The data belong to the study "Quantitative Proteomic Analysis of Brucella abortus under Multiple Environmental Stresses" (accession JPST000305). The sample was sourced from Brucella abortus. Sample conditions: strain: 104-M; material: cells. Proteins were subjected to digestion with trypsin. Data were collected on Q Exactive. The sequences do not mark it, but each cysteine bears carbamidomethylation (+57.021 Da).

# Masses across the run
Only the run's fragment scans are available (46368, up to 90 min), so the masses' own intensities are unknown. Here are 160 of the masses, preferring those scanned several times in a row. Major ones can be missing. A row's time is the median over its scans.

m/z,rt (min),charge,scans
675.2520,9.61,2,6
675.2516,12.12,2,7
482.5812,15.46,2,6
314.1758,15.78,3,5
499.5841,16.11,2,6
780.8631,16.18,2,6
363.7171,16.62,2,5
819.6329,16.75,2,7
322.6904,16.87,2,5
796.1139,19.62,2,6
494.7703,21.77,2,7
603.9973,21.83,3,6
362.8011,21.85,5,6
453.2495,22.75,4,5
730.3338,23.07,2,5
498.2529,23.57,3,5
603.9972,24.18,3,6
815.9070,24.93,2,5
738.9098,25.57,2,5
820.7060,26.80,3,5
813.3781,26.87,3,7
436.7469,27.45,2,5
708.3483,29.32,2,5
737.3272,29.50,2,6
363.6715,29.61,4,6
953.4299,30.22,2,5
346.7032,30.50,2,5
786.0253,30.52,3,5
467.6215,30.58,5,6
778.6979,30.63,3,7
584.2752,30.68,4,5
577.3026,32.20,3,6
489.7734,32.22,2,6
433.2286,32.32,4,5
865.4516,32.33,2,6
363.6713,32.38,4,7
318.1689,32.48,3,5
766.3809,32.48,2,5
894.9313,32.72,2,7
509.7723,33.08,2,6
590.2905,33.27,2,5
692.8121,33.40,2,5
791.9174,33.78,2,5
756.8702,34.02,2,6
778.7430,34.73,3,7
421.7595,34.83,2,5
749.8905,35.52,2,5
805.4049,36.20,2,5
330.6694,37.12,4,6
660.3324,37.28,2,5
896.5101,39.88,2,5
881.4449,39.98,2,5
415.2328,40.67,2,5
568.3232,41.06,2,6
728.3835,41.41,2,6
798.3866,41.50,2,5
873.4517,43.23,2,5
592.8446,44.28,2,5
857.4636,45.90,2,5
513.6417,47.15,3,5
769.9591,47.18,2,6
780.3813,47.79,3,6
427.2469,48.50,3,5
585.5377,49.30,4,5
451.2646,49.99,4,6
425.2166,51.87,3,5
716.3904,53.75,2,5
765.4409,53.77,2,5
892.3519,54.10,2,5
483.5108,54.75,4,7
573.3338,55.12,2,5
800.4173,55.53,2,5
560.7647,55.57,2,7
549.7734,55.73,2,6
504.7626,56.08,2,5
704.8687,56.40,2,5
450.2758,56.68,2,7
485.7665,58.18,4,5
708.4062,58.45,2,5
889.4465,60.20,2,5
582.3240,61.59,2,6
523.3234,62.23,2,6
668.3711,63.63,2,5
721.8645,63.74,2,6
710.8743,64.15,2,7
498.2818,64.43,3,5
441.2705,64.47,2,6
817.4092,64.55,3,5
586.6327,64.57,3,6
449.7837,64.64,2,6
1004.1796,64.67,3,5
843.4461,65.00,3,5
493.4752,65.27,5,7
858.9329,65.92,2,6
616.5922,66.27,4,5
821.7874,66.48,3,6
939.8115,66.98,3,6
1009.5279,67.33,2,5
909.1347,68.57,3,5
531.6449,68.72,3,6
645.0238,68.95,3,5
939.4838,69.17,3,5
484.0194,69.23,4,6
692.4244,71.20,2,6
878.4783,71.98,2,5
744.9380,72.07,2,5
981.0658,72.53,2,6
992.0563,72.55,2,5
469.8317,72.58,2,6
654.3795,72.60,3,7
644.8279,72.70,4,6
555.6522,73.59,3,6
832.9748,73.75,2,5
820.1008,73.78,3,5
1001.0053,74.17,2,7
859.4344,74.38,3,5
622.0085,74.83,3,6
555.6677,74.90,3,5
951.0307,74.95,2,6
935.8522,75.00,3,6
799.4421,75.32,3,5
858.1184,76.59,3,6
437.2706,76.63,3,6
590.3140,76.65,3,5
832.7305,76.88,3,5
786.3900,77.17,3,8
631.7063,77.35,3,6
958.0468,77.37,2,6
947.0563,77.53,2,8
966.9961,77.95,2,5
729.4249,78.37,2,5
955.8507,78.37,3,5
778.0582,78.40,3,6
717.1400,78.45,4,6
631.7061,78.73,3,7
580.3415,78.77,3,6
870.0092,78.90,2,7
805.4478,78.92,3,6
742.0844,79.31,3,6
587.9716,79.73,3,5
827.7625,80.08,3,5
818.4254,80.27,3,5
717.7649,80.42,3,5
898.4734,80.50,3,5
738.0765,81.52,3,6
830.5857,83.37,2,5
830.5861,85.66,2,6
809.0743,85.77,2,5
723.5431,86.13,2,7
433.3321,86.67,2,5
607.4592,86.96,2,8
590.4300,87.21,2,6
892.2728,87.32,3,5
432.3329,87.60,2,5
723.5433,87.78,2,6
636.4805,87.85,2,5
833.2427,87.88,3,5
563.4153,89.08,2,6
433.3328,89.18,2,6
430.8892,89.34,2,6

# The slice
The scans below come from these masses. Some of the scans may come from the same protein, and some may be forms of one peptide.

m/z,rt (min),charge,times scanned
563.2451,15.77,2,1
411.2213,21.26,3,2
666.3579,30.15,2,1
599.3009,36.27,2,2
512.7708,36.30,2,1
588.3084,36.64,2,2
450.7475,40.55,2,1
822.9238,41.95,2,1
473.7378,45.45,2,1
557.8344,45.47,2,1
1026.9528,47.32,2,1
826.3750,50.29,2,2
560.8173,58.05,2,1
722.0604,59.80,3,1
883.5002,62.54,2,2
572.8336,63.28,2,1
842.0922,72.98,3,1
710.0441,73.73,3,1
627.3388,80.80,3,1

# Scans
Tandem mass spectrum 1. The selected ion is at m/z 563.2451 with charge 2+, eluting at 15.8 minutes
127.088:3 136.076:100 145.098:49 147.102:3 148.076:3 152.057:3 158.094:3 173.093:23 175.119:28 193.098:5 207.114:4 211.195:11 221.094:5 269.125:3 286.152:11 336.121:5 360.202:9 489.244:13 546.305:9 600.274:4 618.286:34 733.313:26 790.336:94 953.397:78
Peaks accounted for: 175.119 y1, 360.202 y3, 489.244 y4, 618.286 y5, 733.313 y6, 790.336 y7, 953.397 y8, 173.093 b2, 158.094 y1-NH3, 600.274 y5-H2O, 145.098 a2, 193.098 int(YG-CO), 221.094 int(YG), 336.121 int(YGD), 136.076 immonium Y
Likeliest peptide: TAYGDEENAR
Match confidence: 99%

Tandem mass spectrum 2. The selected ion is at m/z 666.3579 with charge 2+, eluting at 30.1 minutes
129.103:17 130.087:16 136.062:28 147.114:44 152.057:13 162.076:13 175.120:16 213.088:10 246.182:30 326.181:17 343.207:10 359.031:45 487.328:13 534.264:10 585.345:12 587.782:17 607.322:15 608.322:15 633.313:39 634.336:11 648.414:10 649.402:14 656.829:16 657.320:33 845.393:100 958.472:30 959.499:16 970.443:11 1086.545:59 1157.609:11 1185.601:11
Peaks accounted for: 147.114 y1, 246.182 y2, 487.328 y4, 633.313 b5, 845.393 b7, 958.472 b8, 1086.545 b9, 1185.601 b10, 129.103 y1-H2O, 130.087 y1-NH3, 1157.609 y10-H2O, 213.088 int(PD)
Likeliest peptide: RTFNNPDLQVK
Match confidence: 99%

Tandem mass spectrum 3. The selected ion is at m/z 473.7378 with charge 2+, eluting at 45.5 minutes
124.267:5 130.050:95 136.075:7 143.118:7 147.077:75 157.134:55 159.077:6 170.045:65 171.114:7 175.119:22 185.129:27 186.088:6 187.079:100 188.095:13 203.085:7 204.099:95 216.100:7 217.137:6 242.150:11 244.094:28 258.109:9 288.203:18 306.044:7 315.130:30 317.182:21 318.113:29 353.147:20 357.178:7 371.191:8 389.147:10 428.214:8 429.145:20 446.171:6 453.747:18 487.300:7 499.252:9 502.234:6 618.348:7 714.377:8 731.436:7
Peaks accounted for: 147.077 y1, 204.099 y2, 317.182 y3, 185.129 b2, 428.214 b4, 499.252 b5, 130.050 y1-NH3, 186.088 y2-H2O, 502.234 y5-NH3, 157.134 a2, 143.118 int(LG-CO), 171.114 int(LG), 203.085 int(AM), 216.100 int(QD-CO), 242.150 int(LQ), 244.094 int(QD), 315.130 int(QDA), 318.113 int(DAM), 357.178 int(LQD), 446.171 int(QDAM)
Likeliest peptide: ALQDAMLGQ
Match confidence: 99%

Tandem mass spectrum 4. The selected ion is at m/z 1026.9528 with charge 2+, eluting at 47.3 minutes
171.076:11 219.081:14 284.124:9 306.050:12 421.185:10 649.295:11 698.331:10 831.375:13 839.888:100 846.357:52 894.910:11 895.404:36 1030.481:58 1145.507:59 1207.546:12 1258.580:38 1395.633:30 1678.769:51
Peaks accounted for: 846.357 y6, 1030.481 y8, 1145.507 y9, 698.331 y11++, 1678.769 y14, 839.888 y14++, 1207.546 b11, 831.375 y14-NH3++, 894.910 y15-H2O++, 895.404 y15-NH3++, 219.081 a2, 284.124 int(PGE), 421.185 int(PGEH), 649.295 int(PGEHLD)
Likeliest peptide: DMQPGEHLDAIGQYCYR
Match confidence: 90%

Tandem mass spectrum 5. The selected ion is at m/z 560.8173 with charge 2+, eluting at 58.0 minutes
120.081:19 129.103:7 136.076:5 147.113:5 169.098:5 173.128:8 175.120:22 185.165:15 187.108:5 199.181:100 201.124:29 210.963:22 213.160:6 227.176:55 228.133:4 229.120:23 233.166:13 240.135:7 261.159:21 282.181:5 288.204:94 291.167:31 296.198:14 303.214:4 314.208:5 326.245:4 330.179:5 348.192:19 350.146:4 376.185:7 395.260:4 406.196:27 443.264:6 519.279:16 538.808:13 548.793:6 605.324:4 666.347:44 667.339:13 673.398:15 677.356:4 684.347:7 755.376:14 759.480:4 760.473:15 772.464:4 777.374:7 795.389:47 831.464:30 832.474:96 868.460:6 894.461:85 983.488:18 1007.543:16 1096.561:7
Peaks accounted for: 147.113 y1, 291.167 y3, 406.196 y4, 519.279 y5, 666.347 y6, 795.389 y7, 894.461 y8, 1007.543 y9, 227.176 b2, 326.245 b3, 129.103 y1-H2O, 777.374 y7-H2O, 199.181 a2, 185.165 int(LV-CO), 201.124 int(VE-CO), 213.160 int(LV), 229.120 int(VE), 233.166 int(FI-CO), 261.159 int(FI), 376.185 int(VEF), 120.081 immonium F
Likeliest peptide: LLVEFIDGSK
Match confidence: 99%

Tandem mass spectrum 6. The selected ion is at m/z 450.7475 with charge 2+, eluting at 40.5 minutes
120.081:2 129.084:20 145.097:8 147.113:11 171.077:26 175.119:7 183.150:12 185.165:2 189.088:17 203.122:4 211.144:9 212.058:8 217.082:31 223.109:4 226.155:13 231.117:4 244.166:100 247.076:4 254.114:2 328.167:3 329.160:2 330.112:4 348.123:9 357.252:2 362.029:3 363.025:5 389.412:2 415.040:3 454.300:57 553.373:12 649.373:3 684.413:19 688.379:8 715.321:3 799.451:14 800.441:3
Peaks accounted for: 147.113 y1, 244.166 y2, 357.252 y3, 454.300 y4, 553.373 y5, 684.413 y6, 217.082 b2, 348.123 b3, 226.155 y2-H2O, 330.112 b3-H2O, 189.088 a2, 183.150 int(PL-CO), 203.122 int(MV-CO), 211.144 int(PL), 231.117 int(MV), 247.076 int(DM), 328.167 int(MVP)
Likeliest peptide: TDMVPLPK
Match confidence: 99%

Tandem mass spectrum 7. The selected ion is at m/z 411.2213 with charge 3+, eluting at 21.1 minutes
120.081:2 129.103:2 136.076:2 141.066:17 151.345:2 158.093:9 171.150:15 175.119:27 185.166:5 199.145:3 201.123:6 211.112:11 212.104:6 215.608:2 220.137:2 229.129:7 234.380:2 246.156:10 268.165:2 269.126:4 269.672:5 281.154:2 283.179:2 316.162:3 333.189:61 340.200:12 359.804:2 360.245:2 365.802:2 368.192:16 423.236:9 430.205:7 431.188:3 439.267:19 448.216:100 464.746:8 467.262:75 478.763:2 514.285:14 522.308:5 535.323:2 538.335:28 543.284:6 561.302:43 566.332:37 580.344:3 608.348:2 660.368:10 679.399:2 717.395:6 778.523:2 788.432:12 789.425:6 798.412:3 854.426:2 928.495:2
Peaks accounted for: 175.119 y1, 246.156 y2, 333.189 y3, 430.205 b4, 158.093 y1-NH3, 229.129 y2-NH3, 316.162 y3-NH3
Likeliest peptide: MQGIEVGALSAR
Match confidence: 90%

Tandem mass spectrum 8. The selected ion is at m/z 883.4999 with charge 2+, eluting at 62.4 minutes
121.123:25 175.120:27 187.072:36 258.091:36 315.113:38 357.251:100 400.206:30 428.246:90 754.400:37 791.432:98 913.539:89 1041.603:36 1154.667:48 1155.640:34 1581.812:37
Peaks accounted for: 357.251 y3, 913.539 y9, 1041.603 y10, 1154.667 y11, 791.432 y15++, 258.091 int(PC), 315.113 int(PCG)
Likeliest peptide: AIPCGLLQN(deam)GTVIAPIK
Match confidence: 80%

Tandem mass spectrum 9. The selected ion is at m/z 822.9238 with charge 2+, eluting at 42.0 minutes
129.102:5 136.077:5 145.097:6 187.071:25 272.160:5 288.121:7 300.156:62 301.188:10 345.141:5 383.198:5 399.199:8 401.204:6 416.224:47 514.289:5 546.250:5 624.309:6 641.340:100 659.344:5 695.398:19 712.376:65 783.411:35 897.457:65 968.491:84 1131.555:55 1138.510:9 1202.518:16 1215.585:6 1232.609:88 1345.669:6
Peaks accounted for: 416.224 y4, 641.340 y6, 712.376 y7, 783.411 y8, 897.457 y9, 968.491 y10, 1131.555 y11, 1232.609 y12, 1345.669 y13, 187.071 b2, 300.156 b3, 514.289 b5, 399.199 y4-NH3, 624.309 y6-NH3, 383.198 y8-H2O++, 1215.585 y12-NH3, 659.344 b6-H2O, 272.160 a3, 136.077 immonium Y
Likeliest peptide: GELITYANAAPQPGSR
Match confidence: 99%

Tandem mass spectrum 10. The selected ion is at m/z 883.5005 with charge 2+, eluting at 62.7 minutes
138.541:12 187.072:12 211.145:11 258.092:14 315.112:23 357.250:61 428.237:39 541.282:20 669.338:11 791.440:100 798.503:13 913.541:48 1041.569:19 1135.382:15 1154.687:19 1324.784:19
Peaks accounted for: 357.250 y3, 798.503 y8, 913.541 y9, 1154.687 y11, 1324.784 y13, 791.440 y15++, 211.145 int(IP), 258.092 int(PC), 315.112 int(PCG), 541.282 int(PCGLL), 669.338 int(PCGLLQ)
Likeliest peptide: AIPCGLLQN(deam)GTVIAPIK
Match confidence: 90%

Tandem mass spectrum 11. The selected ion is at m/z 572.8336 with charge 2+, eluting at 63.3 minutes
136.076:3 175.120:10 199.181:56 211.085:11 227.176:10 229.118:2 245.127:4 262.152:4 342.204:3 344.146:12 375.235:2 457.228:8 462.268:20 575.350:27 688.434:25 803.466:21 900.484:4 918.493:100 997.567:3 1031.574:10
Peaks accounted for: 175.120 y1, 262.152 y2, 375.235 y3, 462.268 y4, 575.350 y5, 688.434 y6, 803.466 y7, 918.493 y8, 1031.574 y9, 227.176 b2, 342.204 b3, 457.228 b4, 245.127 y2-NH3, 900.484 y8-H2O, 199.181 a2, 229.118 int(ID), 344.146 int(IDD)
Likeliest peptide: LIDDLLSLSR
Match confidence: 99%

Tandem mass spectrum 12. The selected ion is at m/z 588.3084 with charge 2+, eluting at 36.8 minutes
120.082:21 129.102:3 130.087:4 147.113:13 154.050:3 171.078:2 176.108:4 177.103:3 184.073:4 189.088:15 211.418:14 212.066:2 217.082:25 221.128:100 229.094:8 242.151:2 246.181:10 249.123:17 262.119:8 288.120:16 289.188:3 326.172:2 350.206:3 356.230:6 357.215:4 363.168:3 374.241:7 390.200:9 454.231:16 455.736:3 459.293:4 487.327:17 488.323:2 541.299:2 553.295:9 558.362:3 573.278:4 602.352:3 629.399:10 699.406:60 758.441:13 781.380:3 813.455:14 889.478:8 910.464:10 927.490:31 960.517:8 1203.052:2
Compared with scan 2, the neutral mass is about 156.10 Da lighter. Recurring here: that scan's y1, y2 and y4.
Peaks accounted for: 147.113 y1, 246.181 y2, 374.241 y3, 487.327 y4, 602.352 y5, 699.406 y6, 350.206 y6++, 813.455 y7, 927.490 y8, 249.123 b2, 363.168 b3, 129.102 y1-H2O, 130.087 y1-NH3, 356.230 y3-H2O, 357.215 y3-NH3, 910.464 y8-NH3, 455.736 y8-NH3++, 221.128 a2, 229.094 int(NN), 242.151 int(LQ), 262.119 int(FN), 326.172 int(PDL), 454.231 int(PDLQ), 553.295 int(PDLQV), 120.082 immonium F
Likeliest peptide: TFNNPDLQVK
Match confidence: 99%

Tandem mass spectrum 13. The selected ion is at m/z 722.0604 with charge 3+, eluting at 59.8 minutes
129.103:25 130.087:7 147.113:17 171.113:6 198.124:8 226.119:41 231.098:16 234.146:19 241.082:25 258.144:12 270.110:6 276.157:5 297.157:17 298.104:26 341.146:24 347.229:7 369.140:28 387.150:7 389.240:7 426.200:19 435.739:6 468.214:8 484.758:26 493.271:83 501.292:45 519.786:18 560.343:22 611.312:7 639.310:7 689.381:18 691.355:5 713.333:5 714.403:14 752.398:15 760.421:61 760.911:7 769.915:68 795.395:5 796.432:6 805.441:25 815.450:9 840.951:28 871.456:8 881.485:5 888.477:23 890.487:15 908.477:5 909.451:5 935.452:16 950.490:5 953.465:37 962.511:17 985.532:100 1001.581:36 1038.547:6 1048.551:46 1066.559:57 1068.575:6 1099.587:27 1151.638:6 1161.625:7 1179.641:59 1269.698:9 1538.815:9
Peaks accounted for: 147.113 y1, 234.146 y2, 347.229 y3, 560.343 y6, 689.381 y7, 760.421 y8, 888.477 y9, 985.532 y10, 493.271 y10++, 953.465 b9, 1066.559 b10, 1179.641 b11, 129.103 y1-H2O, 130.087 y1-NH3, 871.456 y9-NH3, 435.739 y9-H2O++, 484.758 y10-NH3++, 1038.547 y20-NH3++, 611.312 b6-NH3, 935.452 b9-H2O, 1048.551 b10-H2O, 1161.625 b11-H2O, 1151.638 a11, 198.124 int(PQ-CO), 226.119 int(PQ), 297.157 int(PQA), 426.200 int(PQAE)
Likeliest peptide: ASIDQLSHTLIPQAEGGVLSK
Match confidence: 99%
Looks chimeric with: EEGAVAAPTAGLHFTPDLLEK (3+), giving 276.157 y2, 387.150 b4, 389.240 y3, 714.403 y6, 815.450 y7, 1099.587 y9, 1538.815 y14

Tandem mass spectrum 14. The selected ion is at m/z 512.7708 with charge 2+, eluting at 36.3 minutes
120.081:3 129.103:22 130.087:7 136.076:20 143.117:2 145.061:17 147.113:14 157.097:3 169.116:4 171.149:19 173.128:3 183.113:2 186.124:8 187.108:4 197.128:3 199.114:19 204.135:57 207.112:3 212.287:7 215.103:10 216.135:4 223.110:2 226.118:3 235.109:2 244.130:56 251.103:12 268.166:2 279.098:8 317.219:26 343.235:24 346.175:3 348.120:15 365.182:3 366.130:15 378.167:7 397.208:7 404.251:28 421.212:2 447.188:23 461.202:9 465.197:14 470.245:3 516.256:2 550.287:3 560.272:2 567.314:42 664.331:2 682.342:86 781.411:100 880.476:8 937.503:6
Peaks accounted for: 147.113 y1, 204.135 y2, 317.219 y3, 404.251 y4, 567.314 y5, 682.342 y6, 781.411 y7, 880.476 y8, 937.503 y9, 145.061 b2, 244.130 b3, 129.103 y1-H2O, 130.087 y1-NH3, 186.124 y2-H2O, 187.108 y2-NH3, 550.287 y5-NH3, 664.331 y6-H2O, 226.118 b3-H2O, 216.135 a3, 157.097 int(GV), 215.103 int(VD), 223.110 int(YS-CO), 251.103 int(YS), 279.098 int(DY), 348.120 int(DYS-H2O), 366.130 int(DYS), 378.167 int(VDY), 421.212 int(YSIG), 465.197 int(VDYS), 136.076 immonium Y
Likeliest peptide: SGVVDYSIGK
Match confidence: 99%

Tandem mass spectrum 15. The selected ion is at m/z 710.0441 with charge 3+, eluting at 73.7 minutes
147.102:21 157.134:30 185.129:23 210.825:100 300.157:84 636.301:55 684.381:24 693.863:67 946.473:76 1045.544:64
Peaks accounted for: 684.381 y6, 946.473 y8, 1045.544 y9, 693.863 y12++, 185.129 b2, 300.157 b3, 157.134 a2
Likeliest peptide: LADLLTDPMIVFDHTATVR
Match confidence: 90%

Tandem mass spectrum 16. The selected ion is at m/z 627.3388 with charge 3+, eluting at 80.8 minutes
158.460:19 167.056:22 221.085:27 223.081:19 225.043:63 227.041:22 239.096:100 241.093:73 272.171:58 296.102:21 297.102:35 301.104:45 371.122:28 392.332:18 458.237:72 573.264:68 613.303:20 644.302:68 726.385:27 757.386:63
Peaks accounted for: 272.171 y2, 458.237 y4, 573.264 y5, 644.302 y6, 757.386 y7, 613.303 b6, 726.385 b7
Likeliest peptide: APEMLALIQGVIADGEPR
Match confidence: 90%

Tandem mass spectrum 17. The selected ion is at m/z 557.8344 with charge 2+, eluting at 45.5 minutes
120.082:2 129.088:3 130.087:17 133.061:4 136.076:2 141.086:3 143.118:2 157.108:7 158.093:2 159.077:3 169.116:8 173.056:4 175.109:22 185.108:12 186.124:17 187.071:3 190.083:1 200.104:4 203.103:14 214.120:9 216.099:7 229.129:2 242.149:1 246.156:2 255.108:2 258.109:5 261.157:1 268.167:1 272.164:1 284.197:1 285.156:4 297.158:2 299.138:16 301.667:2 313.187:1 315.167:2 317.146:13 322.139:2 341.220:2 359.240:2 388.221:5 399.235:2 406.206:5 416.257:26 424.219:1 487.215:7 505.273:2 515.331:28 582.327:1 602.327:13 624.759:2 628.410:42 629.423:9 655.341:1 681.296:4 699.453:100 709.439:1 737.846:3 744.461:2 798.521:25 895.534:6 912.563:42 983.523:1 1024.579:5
Peaks accounted for: 246.156 y2, 359.240 y3, 416.257 y4, 515.331 y5, 628.410 y6, 699.453 y7, 798.521 y8, 912.563 y9, 203.103 b2, 317.146 b3, 157.108 y1-H2O, 158.093 y1-NH3, 229.129 y2-NH3, 399.235 y4-NH3, 895.534 y9-NH3, 299.138 b3-H2O, 582.327 b6-H2O, 175.109 a2, 186.124 int(NV-CO), 214.120 int(NV), 216.099 int(TN), 242.149 int(GLA), 284.197 int(VAL), 285.156 int(NVA), 297.158 int(TNV-H2O), 315.167 int(TNV), 341.220 int(ALVG)
Likeliest peptide: TTNVALVGLAR
Match confidence: 99%

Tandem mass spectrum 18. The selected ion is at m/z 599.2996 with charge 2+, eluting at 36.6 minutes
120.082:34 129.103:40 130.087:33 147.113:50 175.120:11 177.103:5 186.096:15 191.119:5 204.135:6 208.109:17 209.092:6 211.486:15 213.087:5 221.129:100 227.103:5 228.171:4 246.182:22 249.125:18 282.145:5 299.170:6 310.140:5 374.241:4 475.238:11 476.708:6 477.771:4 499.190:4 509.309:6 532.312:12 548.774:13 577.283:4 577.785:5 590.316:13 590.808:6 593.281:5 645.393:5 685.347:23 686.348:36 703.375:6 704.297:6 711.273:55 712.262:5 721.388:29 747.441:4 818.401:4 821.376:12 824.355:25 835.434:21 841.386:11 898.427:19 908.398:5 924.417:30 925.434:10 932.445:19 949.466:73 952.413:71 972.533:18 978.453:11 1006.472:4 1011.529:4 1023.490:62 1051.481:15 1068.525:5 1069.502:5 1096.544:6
Relative to scan 12, the neutral mass is about 21.98 Da heavier. Shared peaks include that scan's b2, y1, y2 and y3. Moved by the same mass: that scan's y6 to 721.388, y7 to 835.434, y8 to 949.466.
Peaks accounted for: 147.113 y1, 246.182 y2, 374.241 y3, 721.388 y6, 835.434 y7, 949.466 y8, 475.238 y8++, 1096.544 y9, 548.774 y9++, 249.125 b2, 711.273 b6, 824.355 b7, 952.413 b8, 1051.481 b9, 129.103 y1-H2O, 130.087 y1-NH3, 228.171 y2-H2O, 703.375 y6-H2O, 818.401 y7-NH3, 932.445 y8-NH3, 221.129 a2, 924.417 a8, 1023.490 a9, 120.082 immonium F
Likeliest peptide: TFNNPDLQVK with a sodium ion in place of a proton (+21.982 Da) (unlocalised)
Match confidence: 90%

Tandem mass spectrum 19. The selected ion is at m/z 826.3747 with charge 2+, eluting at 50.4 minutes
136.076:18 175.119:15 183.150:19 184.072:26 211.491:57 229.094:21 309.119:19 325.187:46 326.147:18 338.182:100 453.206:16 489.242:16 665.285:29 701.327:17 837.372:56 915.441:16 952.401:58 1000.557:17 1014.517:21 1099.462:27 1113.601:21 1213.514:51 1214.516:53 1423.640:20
Peaks accounted for: 175.119 y1, 338.182 y2, 453.206 y3, 665.285 y5, 837.372 y7, 952.401 y8, 1099.462 y9, 1213.514 y10, 1423.640 y12, 229.094 b2, 326.147 b3, 309.119 b3-NH3, 325.187 int(NPL), 136.076 immonium Y, 1214.516 y10 isotope
Likeliest peptide: NNPLNFDATPDDYR
Match confidence: 99%

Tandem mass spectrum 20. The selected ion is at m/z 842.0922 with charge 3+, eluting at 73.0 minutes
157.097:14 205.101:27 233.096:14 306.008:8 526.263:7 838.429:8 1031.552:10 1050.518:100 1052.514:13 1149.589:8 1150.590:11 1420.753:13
Peaks accounted for: 838.429 y8, 1050.518 y10, 1149.589 y11, 1420.753 y14, 233.096 b2, 205.101 a2, 1150.590 y11 isotope
Likeliest peptide: TMVEMAAIANATGLVPDIAGMHGPR with an M+1 precursor
Match confidence: 60%

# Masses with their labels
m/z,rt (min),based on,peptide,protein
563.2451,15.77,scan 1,TAYGDEENAR,Hypothetical oxidoreductase (Q579I6)
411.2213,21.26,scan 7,MQGIEVGALSAR,Hypothetical oxidoreductase (Q579I6)
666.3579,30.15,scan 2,RTFNNPDLQVK,DUF3126 family protein (Q57CN2)
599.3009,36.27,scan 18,TFNNPDLQVK with a sodium ion in place of a proton (+21.982 Da); the site is not settled,DUF3126 family protein (Q57CN2)
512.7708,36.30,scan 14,SGVVDYSIGK,Hypothetical oxidoreductase (Q579I6)
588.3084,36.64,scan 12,TFNNPDLQVK,DUF3126 family protein (Q57CN2)
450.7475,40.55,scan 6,TDMVPLPK,Hypothetical oxidoreductase (Q579I6)
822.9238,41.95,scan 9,GELITYANAAPQPGSR,Hypothetical oxidoreductase (Q579I6)
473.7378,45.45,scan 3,ALQDAMLGQ,Hypothetical oxidoreductase (Q579I6)
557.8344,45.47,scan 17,TTNVALVGLAR,Hypothetical oxidoreductase (Q579I6)
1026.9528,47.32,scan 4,DMQPGEHLDAIGQYCYR,Hypothetical oxidoreductase (Q579I6)
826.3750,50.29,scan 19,NNPLNFDATPDDYR,Hypothetical oxidoreductase (Q579I6)
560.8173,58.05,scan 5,LLVEFIDGSK,Hypothetical oxidoreductase (Q579I6)
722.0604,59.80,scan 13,ASIDQLSHTLIPQAEGGVLSK,Hypothetical oxidoreductase (Q579I6)
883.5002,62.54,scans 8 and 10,AIPCGLLQN(deam)GTVIAPIK,Hypothetical oxidoreductase (Q579I6)
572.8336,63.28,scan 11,LIDDLLSLSR,histidine kinase (Q57F60)
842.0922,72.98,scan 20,TMVEMAAIANATGLVPDIAGMHGPR with an M+1 precursor (uncertain),"Hypothetical oxidoreductase (Q579I6), if the peptide is right"
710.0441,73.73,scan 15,LADLLTDPMIVFDHTATVR,histidine kinase (Q57F60)
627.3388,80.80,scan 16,APEMLALIQGVIADGEPR,histidine kinase (Q57F60)

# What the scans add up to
- Scans 1, 3, 4, 5, 6, 7, 9, 10, 13, 14, 17 and 19: 12 peptides of Hypothetical oxidoreductase (BruAb2_0263, Q579I6). These scans cover residues 2-12, 45-56, 67-76, 194-207, 219-228, 254-284, 342-349, 361-377, 391-407, 409-424 and 430-438 of its 438 residues. Scans 8 and 20 may belong here too.
- Scans 2, 12 and 18: 2 peptides of DUF3126 family protein (BruAb1_1264, Q57CN2). These scans cover residues 31-41 of its 84 residues.
- Scans 11, 15 and 16: 3 peptides of histidine kinase (BruAb1_0324, Q57F60). These scans cover residues 93-111, 136-153 and 254-263 of its 438 residues.